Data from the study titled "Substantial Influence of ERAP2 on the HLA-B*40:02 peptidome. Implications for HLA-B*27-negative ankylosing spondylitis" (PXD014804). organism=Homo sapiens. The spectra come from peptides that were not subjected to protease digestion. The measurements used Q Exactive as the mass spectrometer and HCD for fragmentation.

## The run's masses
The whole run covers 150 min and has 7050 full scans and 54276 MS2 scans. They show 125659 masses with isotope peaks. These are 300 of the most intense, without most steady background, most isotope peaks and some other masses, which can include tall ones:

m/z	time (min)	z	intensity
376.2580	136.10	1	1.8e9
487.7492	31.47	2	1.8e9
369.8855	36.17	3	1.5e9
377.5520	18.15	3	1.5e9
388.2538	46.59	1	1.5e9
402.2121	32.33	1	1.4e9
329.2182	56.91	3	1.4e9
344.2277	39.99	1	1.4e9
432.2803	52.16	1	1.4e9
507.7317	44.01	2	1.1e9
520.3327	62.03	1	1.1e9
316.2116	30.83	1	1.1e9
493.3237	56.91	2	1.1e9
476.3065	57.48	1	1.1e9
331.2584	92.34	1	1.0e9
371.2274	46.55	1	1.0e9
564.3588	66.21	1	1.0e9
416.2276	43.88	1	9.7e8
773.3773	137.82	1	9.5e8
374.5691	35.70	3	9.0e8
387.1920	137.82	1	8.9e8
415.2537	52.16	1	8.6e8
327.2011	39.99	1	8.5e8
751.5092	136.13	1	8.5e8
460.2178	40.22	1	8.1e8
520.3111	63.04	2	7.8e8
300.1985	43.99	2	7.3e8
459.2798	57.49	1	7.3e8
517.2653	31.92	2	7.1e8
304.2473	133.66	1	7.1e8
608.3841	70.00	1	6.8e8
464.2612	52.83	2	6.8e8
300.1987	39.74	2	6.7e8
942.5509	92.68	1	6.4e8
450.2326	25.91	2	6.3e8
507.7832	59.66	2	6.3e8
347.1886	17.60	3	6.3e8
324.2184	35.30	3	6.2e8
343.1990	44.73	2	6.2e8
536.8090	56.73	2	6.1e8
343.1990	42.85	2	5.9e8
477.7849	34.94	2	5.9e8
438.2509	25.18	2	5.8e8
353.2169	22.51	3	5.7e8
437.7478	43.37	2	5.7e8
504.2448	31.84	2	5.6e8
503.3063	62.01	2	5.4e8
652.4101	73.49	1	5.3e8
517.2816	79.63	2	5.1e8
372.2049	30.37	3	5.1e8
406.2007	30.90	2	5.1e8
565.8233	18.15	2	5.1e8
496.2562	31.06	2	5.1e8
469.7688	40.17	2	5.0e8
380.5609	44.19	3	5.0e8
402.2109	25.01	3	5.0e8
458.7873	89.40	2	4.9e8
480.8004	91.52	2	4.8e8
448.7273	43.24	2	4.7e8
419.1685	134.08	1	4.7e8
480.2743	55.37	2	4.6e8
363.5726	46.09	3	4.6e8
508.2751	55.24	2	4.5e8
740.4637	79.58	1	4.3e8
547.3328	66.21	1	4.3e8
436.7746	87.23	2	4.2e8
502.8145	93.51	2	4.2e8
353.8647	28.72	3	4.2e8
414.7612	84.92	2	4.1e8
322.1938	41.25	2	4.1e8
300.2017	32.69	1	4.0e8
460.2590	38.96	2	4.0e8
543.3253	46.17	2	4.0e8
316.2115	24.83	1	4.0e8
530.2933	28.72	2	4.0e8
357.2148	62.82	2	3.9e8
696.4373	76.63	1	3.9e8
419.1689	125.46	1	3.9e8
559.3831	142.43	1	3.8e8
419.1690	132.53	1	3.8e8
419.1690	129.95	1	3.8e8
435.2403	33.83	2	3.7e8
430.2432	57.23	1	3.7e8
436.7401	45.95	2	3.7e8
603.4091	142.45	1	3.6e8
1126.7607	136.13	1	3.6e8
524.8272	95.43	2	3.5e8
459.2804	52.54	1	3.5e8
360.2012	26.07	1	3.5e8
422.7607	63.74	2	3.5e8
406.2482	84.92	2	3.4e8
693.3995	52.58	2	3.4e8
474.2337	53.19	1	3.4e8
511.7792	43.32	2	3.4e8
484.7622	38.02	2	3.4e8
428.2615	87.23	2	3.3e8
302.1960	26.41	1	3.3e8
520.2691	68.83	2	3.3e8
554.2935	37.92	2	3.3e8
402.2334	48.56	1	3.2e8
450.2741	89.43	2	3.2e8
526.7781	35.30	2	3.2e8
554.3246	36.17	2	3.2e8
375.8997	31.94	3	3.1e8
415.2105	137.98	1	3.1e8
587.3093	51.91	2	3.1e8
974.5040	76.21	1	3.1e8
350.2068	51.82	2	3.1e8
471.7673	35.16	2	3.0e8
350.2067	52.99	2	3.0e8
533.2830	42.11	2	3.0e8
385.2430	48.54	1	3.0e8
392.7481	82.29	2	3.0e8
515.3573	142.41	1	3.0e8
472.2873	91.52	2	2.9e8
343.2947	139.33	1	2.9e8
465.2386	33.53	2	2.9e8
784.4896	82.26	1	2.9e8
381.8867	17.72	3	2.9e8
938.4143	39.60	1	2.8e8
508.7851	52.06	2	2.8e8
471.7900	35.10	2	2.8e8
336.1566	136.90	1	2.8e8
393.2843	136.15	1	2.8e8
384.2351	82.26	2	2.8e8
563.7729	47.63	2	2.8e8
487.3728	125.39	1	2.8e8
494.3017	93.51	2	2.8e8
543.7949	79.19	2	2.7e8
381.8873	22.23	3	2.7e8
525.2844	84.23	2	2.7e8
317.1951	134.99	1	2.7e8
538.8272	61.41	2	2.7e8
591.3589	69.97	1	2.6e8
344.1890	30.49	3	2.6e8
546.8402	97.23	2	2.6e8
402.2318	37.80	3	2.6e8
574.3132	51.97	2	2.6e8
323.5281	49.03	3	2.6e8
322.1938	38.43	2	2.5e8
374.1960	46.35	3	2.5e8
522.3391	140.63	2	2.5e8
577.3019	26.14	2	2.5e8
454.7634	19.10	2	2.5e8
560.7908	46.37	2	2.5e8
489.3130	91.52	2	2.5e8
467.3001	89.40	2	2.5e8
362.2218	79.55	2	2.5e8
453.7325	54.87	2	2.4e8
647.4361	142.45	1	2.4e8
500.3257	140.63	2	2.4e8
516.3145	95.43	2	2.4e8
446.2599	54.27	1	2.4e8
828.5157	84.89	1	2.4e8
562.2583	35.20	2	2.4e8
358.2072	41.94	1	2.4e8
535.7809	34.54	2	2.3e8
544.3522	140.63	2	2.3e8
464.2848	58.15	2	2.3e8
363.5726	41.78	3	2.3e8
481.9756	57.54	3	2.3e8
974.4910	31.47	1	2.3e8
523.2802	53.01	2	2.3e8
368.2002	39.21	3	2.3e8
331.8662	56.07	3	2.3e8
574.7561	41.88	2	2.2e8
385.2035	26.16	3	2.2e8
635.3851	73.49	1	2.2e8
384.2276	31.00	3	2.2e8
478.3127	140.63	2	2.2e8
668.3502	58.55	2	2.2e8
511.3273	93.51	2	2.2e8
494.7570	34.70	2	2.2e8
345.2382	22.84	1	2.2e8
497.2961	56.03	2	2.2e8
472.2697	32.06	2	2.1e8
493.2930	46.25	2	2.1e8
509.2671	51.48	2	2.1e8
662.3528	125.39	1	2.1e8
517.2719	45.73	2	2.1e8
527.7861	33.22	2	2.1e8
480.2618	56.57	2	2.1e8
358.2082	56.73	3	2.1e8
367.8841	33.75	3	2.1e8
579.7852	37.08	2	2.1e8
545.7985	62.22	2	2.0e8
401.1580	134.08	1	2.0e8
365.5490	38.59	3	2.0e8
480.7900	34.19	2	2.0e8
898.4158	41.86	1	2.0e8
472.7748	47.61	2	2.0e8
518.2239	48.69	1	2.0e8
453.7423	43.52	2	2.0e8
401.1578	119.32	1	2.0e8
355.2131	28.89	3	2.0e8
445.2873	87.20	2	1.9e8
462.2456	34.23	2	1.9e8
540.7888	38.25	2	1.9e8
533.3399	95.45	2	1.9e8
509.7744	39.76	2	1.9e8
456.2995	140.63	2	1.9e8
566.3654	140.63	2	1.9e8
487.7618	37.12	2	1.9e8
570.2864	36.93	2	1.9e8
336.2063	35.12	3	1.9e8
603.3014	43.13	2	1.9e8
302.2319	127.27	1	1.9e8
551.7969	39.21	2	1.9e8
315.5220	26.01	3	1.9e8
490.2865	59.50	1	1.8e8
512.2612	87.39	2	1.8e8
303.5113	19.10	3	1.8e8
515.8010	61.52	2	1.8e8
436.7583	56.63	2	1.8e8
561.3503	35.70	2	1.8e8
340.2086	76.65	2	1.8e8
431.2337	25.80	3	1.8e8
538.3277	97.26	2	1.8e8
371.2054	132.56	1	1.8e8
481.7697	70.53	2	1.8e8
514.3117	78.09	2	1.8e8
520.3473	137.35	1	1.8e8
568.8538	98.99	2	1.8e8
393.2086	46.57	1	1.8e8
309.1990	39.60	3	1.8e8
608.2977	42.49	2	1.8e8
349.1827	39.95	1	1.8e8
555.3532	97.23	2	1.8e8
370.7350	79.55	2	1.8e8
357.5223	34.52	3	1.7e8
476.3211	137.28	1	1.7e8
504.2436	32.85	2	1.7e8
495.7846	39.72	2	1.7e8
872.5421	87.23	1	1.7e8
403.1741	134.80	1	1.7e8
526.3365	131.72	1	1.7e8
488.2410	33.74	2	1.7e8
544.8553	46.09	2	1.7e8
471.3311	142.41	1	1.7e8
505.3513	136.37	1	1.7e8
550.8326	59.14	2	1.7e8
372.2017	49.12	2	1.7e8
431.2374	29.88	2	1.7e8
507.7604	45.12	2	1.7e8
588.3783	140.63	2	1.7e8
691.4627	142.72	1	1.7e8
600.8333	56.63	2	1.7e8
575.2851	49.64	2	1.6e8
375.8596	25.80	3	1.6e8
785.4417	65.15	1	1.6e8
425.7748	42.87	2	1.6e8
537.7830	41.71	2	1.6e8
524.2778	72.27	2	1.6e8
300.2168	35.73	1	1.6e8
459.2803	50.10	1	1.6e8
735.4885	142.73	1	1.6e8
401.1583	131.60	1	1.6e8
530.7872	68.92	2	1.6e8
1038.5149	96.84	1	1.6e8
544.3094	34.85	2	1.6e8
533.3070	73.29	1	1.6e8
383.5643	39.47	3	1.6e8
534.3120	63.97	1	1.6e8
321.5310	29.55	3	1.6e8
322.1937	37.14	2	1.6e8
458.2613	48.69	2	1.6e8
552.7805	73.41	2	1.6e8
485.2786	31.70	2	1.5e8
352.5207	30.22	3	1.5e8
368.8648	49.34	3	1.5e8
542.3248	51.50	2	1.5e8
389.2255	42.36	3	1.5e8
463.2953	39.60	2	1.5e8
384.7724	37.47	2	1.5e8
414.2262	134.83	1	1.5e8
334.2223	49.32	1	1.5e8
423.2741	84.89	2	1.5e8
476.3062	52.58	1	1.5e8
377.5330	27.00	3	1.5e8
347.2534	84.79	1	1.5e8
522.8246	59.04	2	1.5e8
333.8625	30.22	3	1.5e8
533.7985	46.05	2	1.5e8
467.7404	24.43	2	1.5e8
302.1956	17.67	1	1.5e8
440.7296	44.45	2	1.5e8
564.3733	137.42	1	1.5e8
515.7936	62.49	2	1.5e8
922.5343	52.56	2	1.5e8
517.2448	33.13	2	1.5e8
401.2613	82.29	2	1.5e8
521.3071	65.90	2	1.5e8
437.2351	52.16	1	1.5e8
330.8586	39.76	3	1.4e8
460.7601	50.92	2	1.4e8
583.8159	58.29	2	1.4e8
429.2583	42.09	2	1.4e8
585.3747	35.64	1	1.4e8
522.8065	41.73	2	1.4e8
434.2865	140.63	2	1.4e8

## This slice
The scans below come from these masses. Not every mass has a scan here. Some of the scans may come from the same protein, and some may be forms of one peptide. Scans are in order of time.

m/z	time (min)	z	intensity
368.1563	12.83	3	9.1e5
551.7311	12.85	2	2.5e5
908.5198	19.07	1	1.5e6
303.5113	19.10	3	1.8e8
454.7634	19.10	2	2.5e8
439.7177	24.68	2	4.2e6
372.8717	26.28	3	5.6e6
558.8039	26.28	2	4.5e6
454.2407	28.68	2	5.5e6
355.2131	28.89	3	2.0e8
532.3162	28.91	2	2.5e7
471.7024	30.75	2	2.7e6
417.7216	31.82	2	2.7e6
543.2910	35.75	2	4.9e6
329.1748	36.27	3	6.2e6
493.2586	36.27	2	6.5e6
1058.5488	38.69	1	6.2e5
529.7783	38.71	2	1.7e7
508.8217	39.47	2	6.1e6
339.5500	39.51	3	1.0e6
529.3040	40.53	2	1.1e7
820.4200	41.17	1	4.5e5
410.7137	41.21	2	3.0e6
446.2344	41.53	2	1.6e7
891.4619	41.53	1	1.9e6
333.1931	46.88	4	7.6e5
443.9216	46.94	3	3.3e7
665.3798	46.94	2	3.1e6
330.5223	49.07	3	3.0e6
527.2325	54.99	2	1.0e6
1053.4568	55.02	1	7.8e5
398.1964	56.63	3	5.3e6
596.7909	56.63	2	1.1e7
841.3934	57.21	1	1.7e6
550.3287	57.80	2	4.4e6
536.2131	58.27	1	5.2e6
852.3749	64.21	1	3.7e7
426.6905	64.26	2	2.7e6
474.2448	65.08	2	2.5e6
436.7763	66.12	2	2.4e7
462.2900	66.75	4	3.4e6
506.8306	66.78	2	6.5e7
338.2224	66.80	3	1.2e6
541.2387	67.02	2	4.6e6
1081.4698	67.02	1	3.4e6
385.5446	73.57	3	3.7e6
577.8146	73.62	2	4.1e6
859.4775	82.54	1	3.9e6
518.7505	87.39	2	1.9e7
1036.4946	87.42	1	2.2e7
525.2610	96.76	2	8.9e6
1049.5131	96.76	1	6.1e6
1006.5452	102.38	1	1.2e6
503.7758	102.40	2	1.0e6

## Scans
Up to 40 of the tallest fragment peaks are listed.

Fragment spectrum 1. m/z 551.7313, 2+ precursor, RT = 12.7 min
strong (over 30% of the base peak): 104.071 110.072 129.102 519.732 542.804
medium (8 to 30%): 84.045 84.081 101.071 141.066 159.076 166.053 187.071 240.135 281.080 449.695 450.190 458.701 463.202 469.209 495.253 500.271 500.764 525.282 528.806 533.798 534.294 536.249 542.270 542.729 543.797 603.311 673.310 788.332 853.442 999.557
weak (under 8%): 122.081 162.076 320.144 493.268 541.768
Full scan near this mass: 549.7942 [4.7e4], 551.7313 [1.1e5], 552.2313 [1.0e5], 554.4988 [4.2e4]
Proposed peptide: GEQDHRVDM(+15.99)
Posterior probability: 99%
Protein: BCL2/adenovirus E1B 19 kDa protein-interacting protein 2 (BNIP2, Q12982)
Peak labels: 166.053 = y1, 281.080 = y2, 536.249 = y4, 673.310 = y5, 788.332 = y6, 458.701 = y7++, 187.071 = b2, 469.209 = b8++, 449.695 = y7-H2O++, 450.190 = y7-NH3++, 159.076 = a2, 519.732 = prec-CH4SO++, 542.729 = prec-H2O++, 84.045 = imm E-H2O, 101.071 = imm Q, 110.072 = imm H

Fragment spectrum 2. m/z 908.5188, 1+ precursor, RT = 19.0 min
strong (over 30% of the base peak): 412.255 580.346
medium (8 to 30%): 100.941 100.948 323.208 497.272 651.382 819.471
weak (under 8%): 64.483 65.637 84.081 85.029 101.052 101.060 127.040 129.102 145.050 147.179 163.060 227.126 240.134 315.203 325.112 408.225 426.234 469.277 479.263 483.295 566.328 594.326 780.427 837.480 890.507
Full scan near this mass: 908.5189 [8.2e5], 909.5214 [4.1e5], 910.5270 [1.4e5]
Proposed peptide: KEAPAPPKA
Posterior probability: 99%
Protein: Large ribosomal subunit protein uL23 (RPL23A, P62750)
Peak labels: 315.203 = y3, 412.255 = y4, 483.295 = y5, 580.346 = y6, 651.382 = y7, 780.427 = y8, 426.234 = b4, 497.272 = b5, 594.326 = b6, 819.471 = b8, 408.225 = b4-H2O, 479.263 = b5-H2O, 469.277 = a5, 566.328 = a6, 890.507 = prec-H2O, 240.134 = int APA, 323.208 = int PPK, 84.081 = imm K-NH3

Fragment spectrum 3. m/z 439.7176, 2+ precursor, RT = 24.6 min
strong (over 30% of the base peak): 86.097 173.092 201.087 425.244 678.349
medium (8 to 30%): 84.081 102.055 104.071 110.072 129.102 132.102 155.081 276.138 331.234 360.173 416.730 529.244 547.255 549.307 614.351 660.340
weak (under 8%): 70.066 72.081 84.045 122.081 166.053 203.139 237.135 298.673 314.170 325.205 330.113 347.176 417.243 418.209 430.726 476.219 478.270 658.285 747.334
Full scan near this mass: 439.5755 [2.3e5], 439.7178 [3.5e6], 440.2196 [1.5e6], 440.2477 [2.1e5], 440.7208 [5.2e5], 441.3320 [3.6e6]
Proposed peptide: AEEAM(+15.99)KAL
Posterior probability: 99%
Protein: Double-stranded RNA-specific adenosine deaminase (ADAR, P55265)
Peak labels: 132.102 = y1, 203.139 = y2, 331.234 = y3, 478.270 = y4, 549.307 = y5, 678.349 = y6, 201.087 = b2, 747.334 = b7, 614.351 = y6-CH4SO, 660.340 = y6-H2O, 658.285 = b6-H2O, 173.092 = a2, 276.138 = int M(+15.99)K, 347.176 = int AM(+15.99)K, 418.209 = int AM(+15.99)KA, 476.219 = int EAM(+15.99)K, 84.045 = imm E-H2O, 84.081 = imm K-NH3, 86.097 = imm L/I, 102.055 = imm E

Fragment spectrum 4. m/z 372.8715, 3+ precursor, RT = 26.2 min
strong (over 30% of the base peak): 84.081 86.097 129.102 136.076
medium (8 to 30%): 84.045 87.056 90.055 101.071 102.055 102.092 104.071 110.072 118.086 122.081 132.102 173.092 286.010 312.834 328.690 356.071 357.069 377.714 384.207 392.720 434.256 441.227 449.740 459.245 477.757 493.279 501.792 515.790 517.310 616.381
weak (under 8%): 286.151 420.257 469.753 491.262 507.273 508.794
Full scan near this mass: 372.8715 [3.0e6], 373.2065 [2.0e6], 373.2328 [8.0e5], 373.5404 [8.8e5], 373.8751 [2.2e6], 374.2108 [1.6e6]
Proposed peptide: KERELQNTV
Posterior probability: 99%
Protein: Secretory carrier-associated membrane protein 2 (SCAMP2, O15127)
Peak labels: 118.086 = y1, 328.690 = b5++, 392.720 = b6++, 449.740 = b7++, 384.207 = b6-NH3++, 441.227 = b7-NH3++, 491.262 = b8-H2O++, 84.045 = imm E-H2O, 84.081 = imm K-NH3, 86.097 = imm L/I, 87.056 = imm N, 101.071 = imm Q, 102.055 = imm E

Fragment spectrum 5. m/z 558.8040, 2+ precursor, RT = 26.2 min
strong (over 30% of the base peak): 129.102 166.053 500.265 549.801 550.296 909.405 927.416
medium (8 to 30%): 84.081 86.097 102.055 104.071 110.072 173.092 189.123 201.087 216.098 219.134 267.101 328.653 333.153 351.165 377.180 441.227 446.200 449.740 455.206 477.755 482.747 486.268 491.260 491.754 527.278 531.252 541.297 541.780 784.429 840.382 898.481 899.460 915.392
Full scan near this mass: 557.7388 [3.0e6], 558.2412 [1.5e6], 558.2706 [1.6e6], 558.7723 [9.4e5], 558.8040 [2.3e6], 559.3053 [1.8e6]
Proposed peptide: KERELQNTV
Posterior probability: 90%
Protein: Secretory carrier-associated membrane protein 2 (SCAMP2, O15127)
Peak labels: 219.134 = y2, 784.429 = b6, 898.481 = b7, 449.740 = b7++, 500.265 = b8++, 441.227 = b7-NH3++, 491.260 = b8-H2O++, 491.754 = b8-NH3++, 549.801 = prec-H2O++, 550.296 = prec-NH3++, 84.081 = imm K-NH3, 86.097 = imm L/I, 102.055 = imm E

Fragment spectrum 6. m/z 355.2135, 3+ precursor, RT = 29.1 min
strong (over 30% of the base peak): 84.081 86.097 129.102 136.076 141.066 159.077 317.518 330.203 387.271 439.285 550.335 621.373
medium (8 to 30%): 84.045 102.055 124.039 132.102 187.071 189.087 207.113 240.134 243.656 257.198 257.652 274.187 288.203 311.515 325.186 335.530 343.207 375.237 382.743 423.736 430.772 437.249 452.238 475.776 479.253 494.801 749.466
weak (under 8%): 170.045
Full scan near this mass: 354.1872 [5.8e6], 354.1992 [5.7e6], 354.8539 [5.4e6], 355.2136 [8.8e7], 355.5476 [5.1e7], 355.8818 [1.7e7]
Proposed peptide: GEKKAYVRL
Posterior probability: 99%
Protein: Large ribosomal subunit protein uL23 (RPL23A, P62750)
Peak labels: 132.102 = y1, 288.203 = y2, 387.271 = y3, 550.335 = y4, 621.373 = y5, 749.466 = y6, 375.237 = y6++, 439.285 = y7++, 187.071 = b2, 257.652 = b5++, 430.772 = y7-NH3++, 494.801 = y8-H2O++, 159.077 = a2, 257.198 = int KK, 84.045 = imm E-H2O, 84.081 = imm K-NH3, 86.097 = imm L/I, 102.055 = imm E, 136.076 = imm Y

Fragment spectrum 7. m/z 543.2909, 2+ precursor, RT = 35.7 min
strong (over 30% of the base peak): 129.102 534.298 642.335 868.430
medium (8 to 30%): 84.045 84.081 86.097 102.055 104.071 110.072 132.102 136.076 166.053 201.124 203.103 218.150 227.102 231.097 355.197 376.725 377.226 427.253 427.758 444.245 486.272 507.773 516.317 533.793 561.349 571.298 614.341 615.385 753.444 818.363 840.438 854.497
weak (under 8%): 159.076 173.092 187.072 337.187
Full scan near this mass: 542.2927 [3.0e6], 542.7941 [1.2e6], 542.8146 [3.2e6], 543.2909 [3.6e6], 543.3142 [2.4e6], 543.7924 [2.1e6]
Proposed peptide: REWVAPEKA
Posterior probability: 99%
Protein: Protein arginine N-methyltransferase 5 (PRMT5, O14744)
Peak labels: 218.150 = y2, 444.245 = y4, 571.298 = b4, 642.335 = b5, 868.430 = b7, 201.124 = y2-NH3, 614.341 = a5, 840.438 = a7, 337.187 = int PEK-H2O, 355.197 = int PEK, 84.045 = imm E-H2O, 84.081 = imm K-NH3, 102.055 = imm E

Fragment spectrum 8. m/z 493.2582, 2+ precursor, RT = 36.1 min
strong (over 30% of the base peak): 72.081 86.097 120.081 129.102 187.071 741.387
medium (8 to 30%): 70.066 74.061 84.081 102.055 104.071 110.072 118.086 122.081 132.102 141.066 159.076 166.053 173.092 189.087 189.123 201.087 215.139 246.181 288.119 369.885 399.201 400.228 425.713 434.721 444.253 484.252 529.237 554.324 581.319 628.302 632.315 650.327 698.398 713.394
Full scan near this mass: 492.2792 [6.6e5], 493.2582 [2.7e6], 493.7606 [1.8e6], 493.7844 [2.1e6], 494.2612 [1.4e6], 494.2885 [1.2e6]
Proposed peptide: GETPKHFAV
Posterior probability: 99%
Protein: Importin-4 (IPO4, Q8TEX9)
Peak labels: 118.086 = y1, 189.123 = y2, 698.398 = y6, 400.228 = y7++, 187.071 = b2, 288.119 = b3, 650.327 = b6, 399.201 = b7++, 434.721 = b8++, 632.315 = b6-H2O, 425.713 = b8-H2O++, 159.076 = a2, 484.252 = prec-H2O++, 581.319 = int PKHFA, 70.066 = imm P, 72.081 = imm V, 74.061 = imm T, 84.081 = imm K-NH3, 102.055 = imm E, 110.072 = imm H, 120.081 = imm F

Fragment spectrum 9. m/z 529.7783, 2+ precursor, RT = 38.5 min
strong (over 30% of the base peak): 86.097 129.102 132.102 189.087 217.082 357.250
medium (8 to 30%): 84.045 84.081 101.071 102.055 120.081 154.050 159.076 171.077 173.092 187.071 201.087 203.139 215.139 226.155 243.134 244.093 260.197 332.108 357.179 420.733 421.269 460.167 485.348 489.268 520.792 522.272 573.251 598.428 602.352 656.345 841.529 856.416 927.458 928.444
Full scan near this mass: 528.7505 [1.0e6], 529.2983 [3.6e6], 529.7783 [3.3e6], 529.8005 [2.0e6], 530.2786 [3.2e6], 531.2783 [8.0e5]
Proposed peptide: AEQQIKDNL
Posterior probability: 98%
Protein: Nuclear receptor coactivator 4 (NCOA4, Q13772)
Peak labels: 132.102 = y1, 489.268 = y4, 602.352 = y5, 201.087 = b2, 927.458 = b8, 420.733 = y7-H2O++, 173.092 = a2, 84.045 = imm E-H2O, 84.081 = imm K-NH3, 86.097 = imm L/I, 101.071 = imm Q, 102.055 = imm E

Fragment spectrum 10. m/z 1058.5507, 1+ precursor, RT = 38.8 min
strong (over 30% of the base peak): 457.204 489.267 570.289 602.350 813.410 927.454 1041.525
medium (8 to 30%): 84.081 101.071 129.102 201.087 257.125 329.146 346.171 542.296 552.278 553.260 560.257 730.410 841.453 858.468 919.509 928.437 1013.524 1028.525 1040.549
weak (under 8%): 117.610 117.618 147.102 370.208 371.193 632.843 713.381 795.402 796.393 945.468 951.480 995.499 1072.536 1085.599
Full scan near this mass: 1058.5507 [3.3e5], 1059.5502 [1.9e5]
The same neutral mass as scan 9, in a different charge state and at about the same time. Recurring here: that scan's b2, b8, y4 and y5.
Proposed peptide: AEQQIKDNL
Posterior probability: 99%
Protein: Nuclear receptor coactivator 4 (NCOA4, Q13772)
Peak labels: 489.267 = y4, 602.350 = y5, 730.410 = y6, 858.468 = y7, 201.087 = b2, 329.146 = b3, 457.204 = b4, 570.289 = b5, 813.410 = b7, 927.454 = b8, 713.381 = y6-NH3, 552.278 = b5-H2O, 553.260 = b5-NH3, 795.402 = b7-H2O, 542.296 = a5, 1041.525 = prec-NH3, 257.125 = int QQ, 370.208 = int QQI, 84.081 = imm K-NH3, 101.071 = imm Q

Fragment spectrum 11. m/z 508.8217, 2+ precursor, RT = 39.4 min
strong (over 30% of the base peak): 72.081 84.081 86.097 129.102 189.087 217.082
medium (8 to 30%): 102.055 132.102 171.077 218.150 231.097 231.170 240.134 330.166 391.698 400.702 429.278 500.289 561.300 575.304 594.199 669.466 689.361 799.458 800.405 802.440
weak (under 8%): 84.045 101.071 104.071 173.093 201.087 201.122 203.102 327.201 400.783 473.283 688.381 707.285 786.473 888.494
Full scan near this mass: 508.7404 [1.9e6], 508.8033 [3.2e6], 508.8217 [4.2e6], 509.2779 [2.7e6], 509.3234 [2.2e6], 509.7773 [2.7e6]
Proposed peptide: SEIKKTVVL
Posterior probability: 98%
Protein: Zinc finger CCCH domain-containing protein 11A (ZC3H11A, O75152) (or a close relative)
Peak labels: 132.102 = y1, 231.170 = y2, 400.783 = y7++, 217.082 = b2, 330.166 = b3, 786.473 = b7, 669.466 = y6-H2O, 189.087 = a2, 72.081 = imm V, 84.045 = imm E-H2O, 84.081 = imm K-NH3, 86.097 = imm L/I, 102.055 = imm E

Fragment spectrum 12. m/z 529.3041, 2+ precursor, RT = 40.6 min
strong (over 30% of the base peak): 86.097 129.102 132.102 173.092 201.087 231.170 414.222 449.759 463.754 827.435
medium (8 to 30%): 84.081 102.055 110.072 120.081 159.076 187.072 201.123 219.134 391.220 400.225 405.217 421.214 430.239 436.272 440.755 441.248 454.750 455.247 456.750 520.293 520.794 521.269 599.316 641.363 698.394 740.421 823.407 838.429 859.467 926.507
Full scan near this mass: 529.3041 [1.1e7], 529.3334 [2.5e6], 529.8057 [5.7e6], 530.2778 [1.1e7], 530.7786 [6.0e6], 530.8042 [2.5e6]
Proposed peptide: GEKRNLEVL
Posterior probability: 80%
Not ruled out: something else - 20%
Protein: Integrator complex subunit 1 (INTS1, Q8N201), if the peptide is right
Peak labels: 132.102 = y1, 231.170 = y2, 436.272 = y7++, 187.072 = b2, 698.394 = b6, 827.435 = b7, 414.222 = b7++, 926.507 = b8, 463.754 = b8++, 405.217 = b7-H2O++, 454.750 = b8-H2O++, 455.247 = b8-NH3++, 159.076 = a2, 520.293 = prec-H2O++, 520.794 = prec-NH3++, 84.081 = imm K-NH3, 86.097 = imm L/I, 102.055 = imm E

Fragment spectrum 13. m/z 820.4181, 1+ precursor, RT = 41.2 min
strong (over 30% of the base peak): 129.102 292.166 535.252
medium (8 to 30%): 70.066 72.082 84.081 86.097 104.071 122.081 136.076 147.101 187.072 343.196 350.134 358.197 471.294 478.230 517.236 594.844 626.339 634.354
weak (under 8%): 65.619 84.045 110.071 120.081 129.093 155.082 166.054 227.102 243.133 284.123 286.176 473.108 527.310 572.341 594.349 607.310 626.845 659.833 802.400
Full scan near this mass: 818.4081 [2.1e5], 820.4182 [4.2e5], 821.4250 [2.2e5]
Proposed peptide: GEYKGPGL
Posterior probability: 99%
Protein: E3 ubiquitin-protein ligase TRIM56 (TRIM56, Q9BRZ2)
Peak labels: 286.176 = y3, 343.196 = y4, 471.294 = y5, 634.354 = y6, 187.072 = b2, 350.134 = b3, 478.230 = b4, 535.252 = b5, 517.236 = b5-H2O, 802.400 = prec-H2O, 70.066 = imm P, 84.045 = imm E-H2O, 84.081 = imm K-NH3, 86.097 = imm L/I, 136.076 = imm Y

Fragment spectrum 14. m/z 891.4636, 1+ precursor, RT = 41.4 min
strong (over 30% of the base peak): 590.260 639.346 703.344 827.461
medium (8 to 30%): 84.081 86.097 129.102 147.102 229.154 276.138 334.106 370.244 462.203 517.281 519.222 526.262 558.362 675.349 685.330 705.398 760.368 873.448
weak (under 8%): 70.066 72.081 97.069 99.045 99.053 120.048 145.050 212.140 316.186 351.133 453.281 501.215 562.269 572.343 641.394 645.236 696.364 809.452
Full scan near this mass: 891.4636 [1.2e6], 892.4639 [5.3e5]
Proposed peptide: GEM(+15.99)KGAIGL
Posterior probability: 99%
Protein: Src kinase-associated phosphoprotein 2 (SKAP2, O75563)
Peak labels: 558.362 = y6, 705.398 = y7, 334.106 = b3, 462.203 = b4, 519.222 = b5, 590.260 = b6, 703.344 = b7, 760.368 = b8, 641.394 = y7-CH4SO, 501.215 = b5-H2O, 526.262 = b6-CH4SO, 639.346 = b7-CH4SO, 685.330 = b7-H2O, 696.364 = b8-CH4SO, 562.269 = a6, 675.349 = a7, 827.461 = prec-CH4SO, 873.448 = prec-H2O, 276.138 = int M(+15.99)K, 370.244 = int KGAI, 84.081 = imm K-NH3, 86.097 = imm L/I

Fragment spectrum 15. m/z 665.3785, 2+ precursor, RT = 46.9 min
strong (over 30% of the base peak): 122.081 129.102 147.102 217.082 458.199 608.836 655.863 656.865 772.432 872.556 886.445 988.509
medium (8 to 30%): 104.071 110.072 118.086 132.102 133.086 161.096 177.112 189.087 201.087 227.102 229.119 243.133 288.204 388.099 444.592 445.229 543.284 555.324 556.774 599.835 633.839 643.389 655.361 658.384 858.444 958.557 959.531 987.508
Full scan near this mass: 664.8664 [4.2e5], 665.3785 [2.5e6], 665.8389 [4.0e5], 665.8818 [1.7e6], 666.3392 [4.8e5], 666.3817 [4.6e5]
Proposed peptide: REGDLLTKERL
Posterior probability: 90%
Protein: Cytoplasmic FMR1-interacting protein 1 (CYFIP1, Q7L576) (or a close relative)
Peak labels: 132.102 = y1, 288.204 = y2, 872.556 = y7, 458.199 = b4, 599.835 = b10++, 656.865 = prec-NH3++

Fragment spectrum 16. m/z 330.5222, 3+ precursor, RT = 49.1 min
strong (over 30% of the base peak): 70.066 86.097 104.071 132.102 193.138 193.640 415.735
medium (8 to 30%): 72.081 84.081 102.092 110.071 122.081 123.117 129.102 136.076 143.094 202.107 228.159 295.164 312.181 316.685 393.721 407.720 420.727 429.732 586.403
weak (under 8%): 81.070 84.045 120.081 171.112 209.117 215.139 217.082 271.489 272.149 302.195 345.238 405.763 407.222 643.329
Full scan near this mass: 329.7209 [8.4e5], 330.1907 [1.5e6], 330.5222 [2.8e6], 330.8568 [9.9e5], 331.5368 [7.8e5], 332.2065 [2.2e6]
Proposed peptide: no reliable match

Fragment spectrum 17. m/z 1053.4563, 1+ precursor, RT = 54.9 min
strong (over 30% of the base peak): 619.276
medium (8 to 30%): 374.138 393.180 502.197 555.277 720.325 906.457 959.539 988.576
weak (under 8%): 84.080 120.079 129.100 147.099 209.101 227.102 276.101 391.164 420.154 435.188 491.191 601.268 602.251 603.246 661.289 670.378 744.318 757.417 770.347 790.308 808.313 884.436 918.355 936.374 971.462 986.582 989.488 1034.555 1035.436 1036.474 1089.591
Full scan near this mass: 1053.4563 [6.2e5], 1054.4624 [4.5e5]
Proposed peptide: GEFTPEM(+15.99)QV
Posterior probability: 99%
Protein: Putative Polycomb group protein ASXL2 (ASXL2, Q76L83)
Peak labels: 393.180 = y3, 619.276 = y5, 720.325 = y6, 435.188 = b4, 661.289 = b6, 808.313 = b7, 936.374 = b8, 555.277 = y5-CH4SO, 601.268 = y5-H2O, 602.251 = y5-NH3, 744.318 = b7-CH4SO, 790.308 = b7-H2O, 918.355 = b8-H2O, 1035.436 = prec-H2O, 227.102 = int PE, 276.101 = int M(+15.99)Q, 374.138 = int PEM(+15.99), 502.197 = int PEM(+15.99)Q, 120.079 = imm F

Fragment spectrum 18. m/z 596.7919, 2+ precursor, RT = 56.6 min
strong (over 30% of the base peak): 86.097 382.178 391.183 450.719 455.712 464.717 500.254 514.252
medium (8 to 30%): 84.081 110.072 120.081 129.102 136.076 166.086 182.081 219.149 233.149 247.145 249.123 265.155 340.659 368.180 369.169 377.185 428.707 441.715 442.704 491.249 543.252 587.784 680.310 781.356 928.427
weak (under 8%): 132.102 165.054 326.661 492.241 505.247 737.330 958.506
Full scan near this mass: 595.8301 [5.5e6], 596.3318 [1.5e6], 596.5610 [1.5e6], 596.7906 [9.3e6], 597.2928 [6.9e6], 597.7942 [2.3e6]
Proposed peptide: REQEHTFVF
Posterior probability: 99%
Protein: Band 4.1-like protein 4B (EPB41L4B, Q9H329)
Peak labels: 166.086 = y1, 265.155 = y2, 543.252 = b4, 680.310 = b5, 340.659 = b5++, 781.356 = b6, 391.183 = b6++, 928.427 = b7, 464.717 = b7++, 514.252 = b8++, 247.145 = y2-H2O, 382.178 = b6-H2O++, 455.712 = b7-H2O++, 505.247 = b8-H2O++, 587.784 = prec-H2O++, 249.123 = int TF, 110.072 = imm H, 120.081 = imm F

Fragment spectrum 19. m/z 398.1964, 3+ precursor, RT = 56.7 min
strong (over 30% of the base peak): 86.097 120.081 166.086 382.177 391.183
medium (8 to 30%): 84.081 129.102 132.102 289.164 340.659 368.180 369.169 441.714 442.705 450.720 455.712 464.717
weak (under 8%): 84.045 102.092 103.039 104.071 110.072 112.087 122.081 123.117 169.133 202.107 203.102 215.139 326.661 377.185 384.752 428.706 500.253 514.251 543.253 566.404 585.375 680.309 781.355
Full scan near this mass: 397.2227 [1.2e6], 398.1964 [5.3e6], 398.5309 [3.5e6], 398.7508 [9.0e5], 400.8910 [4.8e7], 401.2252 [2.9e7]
The same neutral mass as scan 18, in a different charge state and at about the same time. The peaks in common include scan 18's b4, b5, b5++, b6, b6++, b7++, b8++ and y1.
Proposed peptide: REQEHTFVF
Posterior probability: 99%
Protein: Band 4.1-like protein 4B (EPB41L4B, Q9H329)
Peak labels: 166.086 = y1, 543.253 = b4, 680.309 = b5, 340.659 = b5++, 781.355 = b6, 391.183 = b6++, 464.717 = b7++, 514.251 = b8++, 382.177 = b6-H2O++, 455.712 = b7-H2O++, 84.045 = imm E-H2O, 110.072 = imm H, 112.087 = imm R-NH3, 120.081 = imm F

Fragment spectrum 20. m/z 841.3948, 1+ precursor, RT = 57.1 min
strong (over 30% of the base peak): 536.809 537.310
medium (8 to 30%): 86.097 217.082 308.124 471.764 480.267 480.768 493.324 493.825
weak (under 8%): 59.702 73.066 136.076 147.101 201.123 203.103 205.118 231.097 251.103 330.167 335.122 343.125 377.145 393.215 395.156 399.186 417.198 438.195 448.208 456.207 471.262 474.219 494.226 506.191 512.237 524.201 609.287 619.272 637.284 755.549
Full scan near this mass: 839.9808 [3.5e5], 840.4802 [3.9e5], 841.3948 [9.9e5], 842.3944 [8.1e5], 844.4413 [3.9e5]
Proposed peptide: SEISGYSV
Posterior probability: 99%
Protein: Importin-4 (IPO4, Q8TEX9)
Peak labels: 205.118 = y2, 512.237 = y5, 217.082 = b2, 330.167 = b3, 417.198 = b4, 474.219 = b5, 637.284 = b6, 494.226 = y5-H2O, 399.186 = b4-H2O, 456.207 = b5-H2O, 619.272 = b6-H2O, 609.287 = a6, 86.097 = imm L/I, 136.076 = imm Y

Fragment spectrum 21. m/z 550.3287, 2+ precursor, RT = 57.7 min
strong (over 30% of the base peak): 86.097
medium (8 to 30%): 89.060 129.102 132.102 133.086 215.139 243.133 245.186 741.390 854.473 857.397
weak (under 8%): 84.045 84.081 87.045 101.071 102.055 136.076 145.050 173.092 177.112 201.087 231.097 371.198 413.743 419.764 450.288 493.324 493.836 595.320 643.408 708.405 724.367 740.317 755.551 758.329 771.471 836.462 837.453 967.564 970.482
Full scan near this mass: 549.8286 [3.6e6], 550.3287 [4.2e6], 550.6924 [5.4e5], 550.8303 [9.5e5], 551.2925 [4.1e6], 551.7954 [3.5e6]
Proposed peptide: AEKQLREIL
Posterior probability: 85%
Not ruled out: something else - 15%
Protein: Kinetochore protein Spc24 (SPC24, Q8NBT2)
Peak labels: 132.102 = y1, 245.186 = y2, 643.408 = y5, 771.471 = y6, 450.288 = y7++, 201.087 = b2, 837.453 = b7-H2O, 173.092 = a2, 215.139 = int EI-CO, 243.133 = int EI, 84.045 = imm E-H2O, 84.081 = imm K-NH3, 86.097 = imm L/I, 101.071 = imm Q, 102.055 = imm E

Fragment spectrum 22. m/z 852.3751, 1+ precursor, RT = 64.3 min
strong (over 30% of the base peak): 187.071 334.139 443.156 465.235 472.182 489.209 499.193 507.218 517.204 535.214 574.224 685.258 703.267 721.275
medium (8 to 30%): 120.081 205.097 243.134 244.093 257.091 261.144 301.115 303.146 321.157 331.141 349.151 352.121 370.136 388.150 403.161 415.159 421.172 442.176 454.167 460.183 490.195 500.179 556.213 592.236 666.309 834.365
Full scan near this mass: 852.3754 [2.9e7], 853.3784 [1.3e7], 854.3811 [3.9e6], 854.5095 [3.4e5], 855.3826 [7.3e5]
Proposed peptide: GEGGSFGEL
Posterior probability: 99%
Protein: cAMP-dependent protein kinase type I-alpha regulatory subunit (PRKAR1A, P10644)
Peak labels: 261.144 = y2, 465.235 = y4, 666.309 = y7, 187.071 = b2, 244.093 = b3, 301.115 = b4, 388.150 = b5, 535.214 = b6, 592.236 = b7, 721.275 = b8, 243.134 = y2-H2O, 370.136 = b5-H2O, 517.204 = b6-H2O, 574.224 = b7-H2O, 703.267 = b8-H2O, 507.218 = a6, 834.365 = prec-H2O, 205.097 = int FG, 334.139 = int FGE, 349.151 = int GGSF, 421.172 = int SFGE, 120.081 = imm F

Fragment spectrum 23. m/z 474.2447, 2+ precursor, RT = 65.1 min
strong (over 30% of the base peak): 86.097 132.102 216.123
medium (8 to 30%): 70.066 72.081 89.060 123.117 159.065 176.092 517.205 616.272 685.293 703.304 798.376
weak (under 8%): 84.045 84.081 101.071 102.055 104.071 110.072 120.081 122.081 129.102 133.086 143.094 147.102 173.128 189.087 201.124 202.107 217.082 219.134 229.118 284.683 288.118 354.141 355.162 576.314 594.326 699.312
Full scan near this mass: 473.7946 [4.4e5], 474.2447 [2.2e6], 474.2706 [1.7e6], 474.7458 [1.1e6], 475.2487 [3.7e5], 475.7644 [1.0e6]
Proposed peptide: SEHYVSIL
Posterior probability: 99%
Protein: 26S proteasome regulatory subunit 4 (PSMC1, P62191)
Peak labels: 132.102 = y1, 217.082 = b2, 354.141 = b3, 517.205 = b4, 616.272 = b5, 703.304 = b6, 685.293 = b6-H2O, 798.376 = b7-H2O, 189.087 = a2, 173.128 = int SI-CO, 201.124 = int SI, 72.081 = imm V, 84.045 = imm E-H2O, 86.097 = imm L/I, 102.055 = imm E, 110.072 = imm H

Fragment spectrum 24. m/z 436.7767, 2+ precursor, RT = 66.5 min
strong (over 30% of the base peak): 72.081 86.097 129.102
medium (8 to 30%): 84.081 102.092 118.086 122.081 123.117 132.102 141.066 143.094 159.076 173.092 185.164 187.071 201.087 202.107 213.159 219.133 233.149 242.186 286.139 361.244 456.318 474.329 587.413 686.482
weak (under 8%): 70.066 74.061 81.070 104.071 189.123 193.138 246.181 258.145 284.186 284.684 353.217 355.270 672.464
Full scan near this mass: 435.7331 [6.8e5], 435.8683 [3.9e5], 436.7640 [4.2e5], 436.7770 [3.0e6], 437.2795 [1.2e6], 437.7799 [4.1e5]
Proposed peptide: ADVILKTL
Posterior probability: 99%
Protein: Protein CIP2A (CIP2A, Q8TCG1)
Peak labels: 132.102 = y1, 233.149 = y2, 361.244 = y3, 474.329 = y4, 587.413 = y5, 686.482 = y6, 187.071 = b2, 286.139 = b3, 456.318 = y4-H2O, 159.076 = a2, 258.145 = a3, 185.164 = int VI-CO, 213.159 = int VI, 242.186 = int LK, 355.270 = int ILK, 72.081 = imm V, 74.061 = imm T, 84.081 = imm K-NH3, 86.097 = imm L/I

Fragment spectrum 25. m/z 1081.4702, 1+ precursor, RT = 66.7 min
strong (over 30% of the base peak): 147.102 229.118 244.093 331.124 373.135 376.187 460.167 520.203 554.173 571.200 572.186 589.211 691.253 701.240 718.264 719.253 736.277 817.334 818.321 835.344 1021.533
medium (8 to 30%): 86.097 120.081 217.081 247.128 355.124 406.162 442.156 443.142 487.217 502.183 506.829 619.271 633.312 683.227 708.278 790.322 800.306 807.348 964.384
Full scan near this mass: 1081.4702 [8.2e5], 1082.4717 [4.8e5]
Proposed peptide: SENEEFVEV
Posterior probability: 99%
Protein: cAMP-dependent protein kinase type I-alpha regulatory subunit (PRKAR1A, P10644)
Peak labels: 247.128 = y2, 217.081 = b2, 331.124 = b3, 460.167 = b4, 589.211 = b5, 736.277 = b6, 835.344 = b7, 964.384 = b8, 229.118 = y2-H2O, 442.156 = b4-H2O, 443.142 = b4-NH3, 571.200 = b5-H2O, 572.186 = b5-NH3, 718.264 = b6-H2O, 719.253 = b6-NH3, 817.334 = b7-H2O, 818.321 = b7-NH3, 708.278 = a6, 807.348 = a7, 244.093 = int EN, 355.124 = int ENE-H2O, 373.135 = int ENE, 376.187 = int EFV, 406.162 = int EEF, 520.203 = int NEEF, 120.081 = imm F

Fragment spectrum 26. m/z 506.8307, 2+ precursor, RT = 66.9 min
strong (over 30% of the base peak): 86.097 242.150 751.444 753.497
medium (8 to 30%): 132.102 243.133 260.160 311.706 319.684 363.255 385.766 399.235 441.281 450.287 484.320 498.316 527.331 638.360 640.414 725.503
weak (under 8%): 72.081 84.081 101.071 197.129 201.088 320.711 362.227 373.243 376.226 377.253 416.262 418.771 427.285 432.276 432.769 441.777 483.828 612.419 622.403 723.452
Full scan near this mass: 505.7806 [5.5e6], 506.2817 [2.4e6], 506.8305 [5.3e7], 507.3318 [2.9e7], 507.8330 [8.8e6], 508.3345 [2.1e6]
Proposed peptide: REIKILQL
Posterior probability: 98%
Protein: Cyclin-dependent kinase 9 (CDK9, P50750)
Peak labels: 132.102 = y1, 260.160 = y2, 373.243 = y3, 399.235 = b3, 527.331 = b4, 640.414 = b5, 320.711 = b5++, 753.497 = b6, 377.253 = b6++, 441.281 = b7++, 242.150 = y2-H2O, 243.133 = y2-NH3, 622.403 = b5-H2O, 311.706 = b5-H2O++, 432.276 = b7-H2O++, 432.769 = b7-NH3++, 612.419 = a5, 725.503 = a6, 498.316 = prec-NH3++, 84.081 = imm K-NH3, 86.097 = imm L/I, 101.071 = imm Q

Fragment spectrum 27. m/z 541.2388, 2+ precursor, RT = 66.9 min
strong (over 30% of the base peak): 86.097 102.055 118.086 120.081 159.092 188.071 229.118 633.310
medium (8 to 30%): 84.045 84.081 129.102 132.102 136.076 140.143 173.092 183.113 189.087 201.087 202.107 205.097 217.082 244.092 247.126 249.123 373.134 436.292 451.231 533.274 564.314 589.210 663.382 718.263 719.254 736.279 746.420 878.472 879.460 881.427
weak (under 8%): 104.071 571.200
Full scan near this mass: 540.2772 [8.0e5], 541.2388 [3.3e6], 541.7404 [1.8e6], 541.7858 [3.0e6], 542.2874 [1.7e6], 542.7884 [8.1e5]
Same neutral mass as scan 25, in a different charge state and at about the same time. Recurring here: that scan's b2, b5, b6 and y2.
Proposed peptide: SENEEFVEV
Posterior probability: 99%
Protein: cAMP-dependent protein kinase type I-alpha regulatory subunit (PRKAR1A, P10644)
Peak labels: 118.086 = y1, 247.126 = y2, 217.082 = b2, 589.210 = b5, 736.279 = b6, 229.118 = y2-H2O, 571.200 = b5-H2O, 718.263 = b6-H2O, 719.254 = b6-NH3, 189.087 = a2, 373.134 = int ENE, 84.045 = imm E-H2O, 102.055 = imm E, 120.081 = imm F

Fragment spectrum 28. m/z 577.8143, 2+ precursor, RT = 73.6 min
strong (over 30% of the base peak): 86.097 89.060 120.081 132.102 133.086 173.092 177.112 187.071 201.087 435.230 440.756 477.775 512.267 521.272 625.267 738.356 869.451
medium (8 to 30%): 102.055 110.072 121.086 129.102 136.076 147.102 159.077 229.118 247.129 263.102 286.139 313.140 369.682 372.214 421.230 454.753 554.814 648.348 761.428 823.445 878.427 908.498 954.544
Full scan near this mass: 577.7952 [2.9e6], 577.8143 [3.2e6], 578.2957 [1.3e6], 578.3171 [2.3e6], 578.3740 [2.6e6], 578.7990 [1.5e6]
Proposed peptide: AEYRKLFDL
Posterior probability: 99%
Protein: Cytoplasmic FMR1-interacting protein 1 (CYFIP1, Q7L576)
Peak labels: 132.102 = y1, 247.129 = y2, 954.544 = y7, 477.775 = y7++, 201.087 = b2, 648.348 = b5, 761.428 = b6, 908.498 = b7, 454.753 = b7++, 512.267 = b8++, 229.118 = y2-H2O, 372.214 = b6-H2O++, 173.092 = a2, 263.102 = int FD, 86.097 = imm L/I, 102.055 = imm E, 120.081 = imm F, 136.076 = imm Y, 121.086 = imm F isotope

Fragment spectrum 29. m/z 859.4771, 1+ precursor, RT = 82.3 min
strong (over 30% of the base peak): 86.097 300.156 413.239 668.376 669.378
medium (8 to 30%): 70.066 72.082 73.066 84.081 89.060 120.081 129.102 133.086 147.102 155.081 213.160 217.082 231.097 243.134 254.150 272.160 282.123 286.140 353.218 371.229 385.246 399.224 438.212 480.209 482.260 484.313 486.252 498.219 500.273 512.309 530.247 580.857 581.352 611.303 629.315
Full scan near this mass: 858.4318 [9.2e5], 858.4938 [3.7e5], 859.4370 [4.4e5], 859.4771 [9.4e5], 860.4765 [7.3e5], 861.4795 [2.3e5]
Proposed peptide: ADIIVSEL
Posterior probability: 70%
Not ruled out: GELLVSLE - 10%; something else - 20%
Protein: Protein arginine N-methyltransferase 5 (PRMT5, O14744), if the peptide is right
Peak labels, taking the likeliest candidate: 300.156 = b3, 413.239 = b4, 512.309 = b5, 243.134 = y2-H2O, 272.160 = a3, 385.246 = a4, 484.313 = a5, 72.082 = imm V, 86.097 = imm L/I

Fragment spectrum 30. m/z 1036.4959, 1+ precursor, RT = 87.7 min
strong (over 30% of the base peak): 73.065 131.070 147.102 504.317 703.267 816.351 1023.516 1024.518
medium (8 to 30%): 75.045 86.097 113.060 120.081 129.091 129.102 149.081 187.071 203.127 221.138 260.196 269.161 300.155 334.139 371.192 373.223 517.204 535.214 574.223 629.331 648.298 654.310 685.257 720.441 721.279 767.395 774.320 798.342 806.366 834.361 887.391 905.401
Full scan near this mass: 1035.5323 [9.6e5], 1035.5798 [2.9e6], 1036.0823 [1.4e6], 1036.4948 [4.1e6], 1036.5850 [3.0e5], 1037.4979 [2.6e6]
Compared with scan 22, the neutral mass is about 184.12 Da heavier. Shared peaks include scan 22's b2, b6 and b8.
Proposed peptide: GEGGSFGELAL
Posterior probability: 99%
Protein: cAMP-dependent protein kinase type I-alpha regulatory subunit (PRKAR1A, P10644)
Peak labels: 187.071 = b2, 535.214 = b6, 721.279 = b8, 834.361 = b9, 905.401 = b10, 517.204 = b6-H2O, 574.223 = b7-H2O, 703.267 = b8-H2O, 816.351 = b9-H2O, 887.391 = b10-H2O, 806.366 = a9, 300.155 = int GEL, 334.139 = int FGE, 371.192 = int GELA, 86.097 = imm L/I, 120.081 = imm F

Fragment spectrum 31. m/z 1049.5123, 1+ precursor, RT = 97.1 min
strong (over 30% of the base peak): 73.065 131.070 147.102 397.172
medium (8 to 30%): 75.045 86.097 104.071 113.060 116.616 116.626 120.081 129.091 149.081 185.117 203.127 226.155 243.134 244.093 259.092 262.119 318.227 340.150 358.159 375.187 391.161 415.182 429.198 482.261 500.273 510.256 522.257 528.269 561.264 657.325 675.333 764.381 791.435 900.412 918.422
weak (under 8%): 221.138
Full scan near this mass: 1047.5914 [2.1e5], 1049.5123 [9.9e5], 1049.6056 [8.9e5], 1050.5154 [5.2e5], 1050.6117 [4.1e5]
Proposed peptide: EEVGLFNEL
Posterior probability: 99%
Protein: Cyclic AMP-dependent transcription factor ATF-7 (ATF7, P17544) (or a close relative)
Peak labels: 375.187 = y3, 522.257 = y4, 791.435 = y7, 259.092 = b2, 358.159 = b3, 415.182 = b4, 528.269 = b5, 675.333 = b6, 918.422 = b8, 243.134 = y2-H2O, 397.172 = b4-H2O, 510.256 = b5-H2O, 657.325 = b6-H2O, 900.412 = b8-H2O, 500.273 = a5, 391.161 = int FNE, 86.097 = imm L/I, 120.081 = imm F

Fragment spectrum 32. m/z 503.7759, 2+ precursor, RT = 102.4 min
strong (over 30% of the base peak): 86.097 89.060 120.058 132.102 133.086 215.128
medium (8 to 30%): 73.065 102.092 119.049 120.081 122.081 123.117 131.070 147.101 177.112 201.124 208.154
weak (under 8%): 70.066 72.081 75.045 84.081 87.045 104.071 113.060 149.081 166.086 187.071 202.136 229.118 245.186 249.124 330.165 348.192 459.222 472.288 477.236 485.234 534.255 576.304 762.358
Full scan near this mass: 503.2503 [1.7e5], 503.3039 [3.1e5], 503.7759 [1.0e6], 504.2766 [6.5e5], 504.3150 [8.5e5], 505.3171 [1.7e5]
Proposed peptide: VETFVADIL
Posterior probability: 95%
Protein: Src kinase-associated phosphoprotein 2 (SKAP2, O75563)
Peak labels: 132.102 = y1, 245.186 = y2, 229.118 = b2, 330.165 = b3, 477.236 = b4, 576.304 = b5, 459.222 = b4-H2O, 201.124 = a2, 348.192 = int TFV, 72.081 = imm V, 86.097 = imm L/I, 120.081 = imm F

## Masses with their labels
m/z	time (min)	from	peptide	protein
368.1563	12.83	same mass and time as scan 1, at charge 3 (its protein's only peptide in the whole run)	GEQDHRVDM(+15.99)	BNIP2 (rests on one peptide)
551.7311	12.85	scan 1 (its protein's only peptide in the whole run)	GEQDHRVDM(+15.99)	BNIP2 (rests on one peptide)
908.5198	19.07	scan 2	KEAPAPPKA	RPL23A
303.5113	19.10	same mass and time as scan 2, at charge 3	KEAPAPPKA	RPL23A
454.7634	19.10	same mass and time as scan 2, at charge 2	KEAPAPPKA	RPL23A
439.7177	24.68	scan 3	AEEAM(+15.99)KAL	ADAR
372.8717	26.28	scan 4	KERELQNTV	SCAMP2
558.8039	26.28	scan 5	KERELQNTV	SCAMP2
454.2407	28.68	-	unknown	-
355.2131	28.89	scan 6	GEKKAYVRL	RPL23A
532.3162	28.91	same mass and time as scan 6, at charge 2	GEKKAYVRL	RPL23A
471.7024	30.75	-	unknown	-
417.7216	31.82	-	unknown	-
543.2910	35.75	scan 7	REWVAPEKA	PRMT5
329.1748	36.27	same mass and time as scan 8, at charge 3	GETPKHFAV	IPO4
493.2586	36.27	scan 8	GETPKHFAV	IPO4
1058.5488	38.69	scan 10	AEQQIKDNL	NCOA4
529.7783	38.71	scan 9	AEQQIKDNL	NCOA4
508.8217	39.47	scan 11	SEIKKTVVL	ZC3H11A (or a close relative)
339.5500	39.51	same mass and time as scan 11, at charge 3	SEIKKTVVL	ZC3H11A (or a close relative)
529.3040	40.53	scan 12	GEKRNLEVL (uncertain)	INTS1, if the peptide is right
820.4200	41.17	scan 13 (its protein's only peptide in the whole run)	GEYKGPGL	TRIM56 (rests on one peptide)
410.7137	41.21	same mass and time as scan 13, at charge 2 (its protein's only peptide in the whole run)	GEYKGPGL	TRIM56 (rests on one peptide)
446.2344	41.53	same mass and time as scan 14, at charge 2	GEM(+15.99)KGAIGL	SKAP2
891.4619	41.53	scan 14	GEM(+15.99)KGAIGL	SKAP2
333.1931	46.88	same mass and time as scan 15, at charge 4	REGDLLTKERL	CYFIP1 (or a close relative)
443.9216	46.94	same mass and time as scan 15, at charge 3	REGDLLTKERL	CYFIP1 (or a close relative)
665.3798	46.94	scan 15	REGDLLTKERL	CYFIP1 (or a close relative)
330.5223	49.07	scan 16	unknown	-
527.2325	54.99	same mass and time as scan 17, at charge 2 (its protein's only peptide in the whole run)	GEFTPEM(+15.99)QV	ASXL2 (rests on one peptide)
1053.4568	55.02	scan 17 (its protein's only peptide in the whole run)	GEFTPEM(+15.99)QV	ASXL2 (rests on one peptide)
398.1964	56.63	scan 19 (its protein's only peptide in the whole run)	REQEHTFVF	EPB41L4B (rests on one peptide)
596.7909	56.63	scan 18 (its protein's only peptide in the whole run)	REQEHTFVF	EPB41L4B (rests on one peptide)
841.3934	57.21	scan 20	SEISGYSV	IPO4
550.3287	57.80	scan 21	AEKQLREIL	SPC24
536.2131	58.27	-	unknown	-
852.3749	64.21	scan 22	GEGGSFGEL	PRKAR1A
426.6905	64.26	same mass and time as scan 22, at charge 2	GEGGSFGEL	PRKAR1A
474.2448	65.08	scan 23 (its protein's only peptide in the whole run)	SEHYVSIL	PSMC1 (rests on one peptide)
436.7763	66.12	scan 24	ADVILKTL	CIP2A
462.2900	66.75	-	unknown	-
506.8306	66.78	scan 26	REIKILQL	CDK9
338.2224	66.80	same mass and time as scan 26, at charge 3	REIKILQL	CDK9
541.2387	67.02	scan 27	SENEEFVEV	PRKAR1A
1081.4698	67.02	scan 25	SENEEFVEV	PRKAR1A
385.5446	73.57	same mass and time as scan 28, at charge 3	AEYRKLFDL	CYFIP1
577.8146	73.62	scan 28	AEYRKLFDL	CYFIP1
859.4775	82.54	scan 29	ADIIVSEL (uncertain)	PRMT5, if the peptide is right
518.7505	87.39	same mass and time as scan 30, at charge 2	GEGGSFGELAL	PRKAR1A
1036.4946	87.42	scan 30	GEGGSFGELAL	PRKAR1A
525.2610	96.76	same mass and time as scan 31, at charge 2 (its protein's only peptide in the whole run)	EEVGLFNEL	ATF7 (or a close relative) (rests on one peptide)
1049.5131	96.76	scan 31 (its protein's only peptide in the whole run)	EEVGLFNEL	ATF7 (or a close relative) (rests on one peptide)
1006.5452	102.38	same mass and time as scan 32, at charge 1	VETFVADIL	SKAP2
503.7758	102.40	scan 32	VETFVADIL	SKAP2

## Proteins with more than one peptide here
- Scans 2 and 6: 2 peptides of Large ribosomal subunit protein uL23 (RPL23A, P62750). These scans cover residues 7-15 and 132-140 of its 156 residues.
- Scans 8 and 20: 2 peptides of Importin-4 (IPO4, Q8TEX9). These scans cover residues 326-334 and 658-665 of its 1081 residues.
- Scans 14 and 32: 2 peptides of Src kinase-associated phosphoprotein 2 (SKAP2, O75563). These scans cover residues 24-32 and 339-347 of its 359 residues.
- Scans 15 and 28: 2 peptides of Cytoplasmic FMR1-interacting protein 1 (CYFIP1, Q7L576). These scans cover residues 385-393 and 1076-1086 of its 1253 residues. 1 of the peptides could also come from a close relative.
- Scans 22, 25, 27 and 30: 3 peptides of cAMP-dependent protein kinase type I-alpha regulatory subunit (PRKAR1A, P10644). These scans cover residues 195-205 and 307-315 of its 381 residues.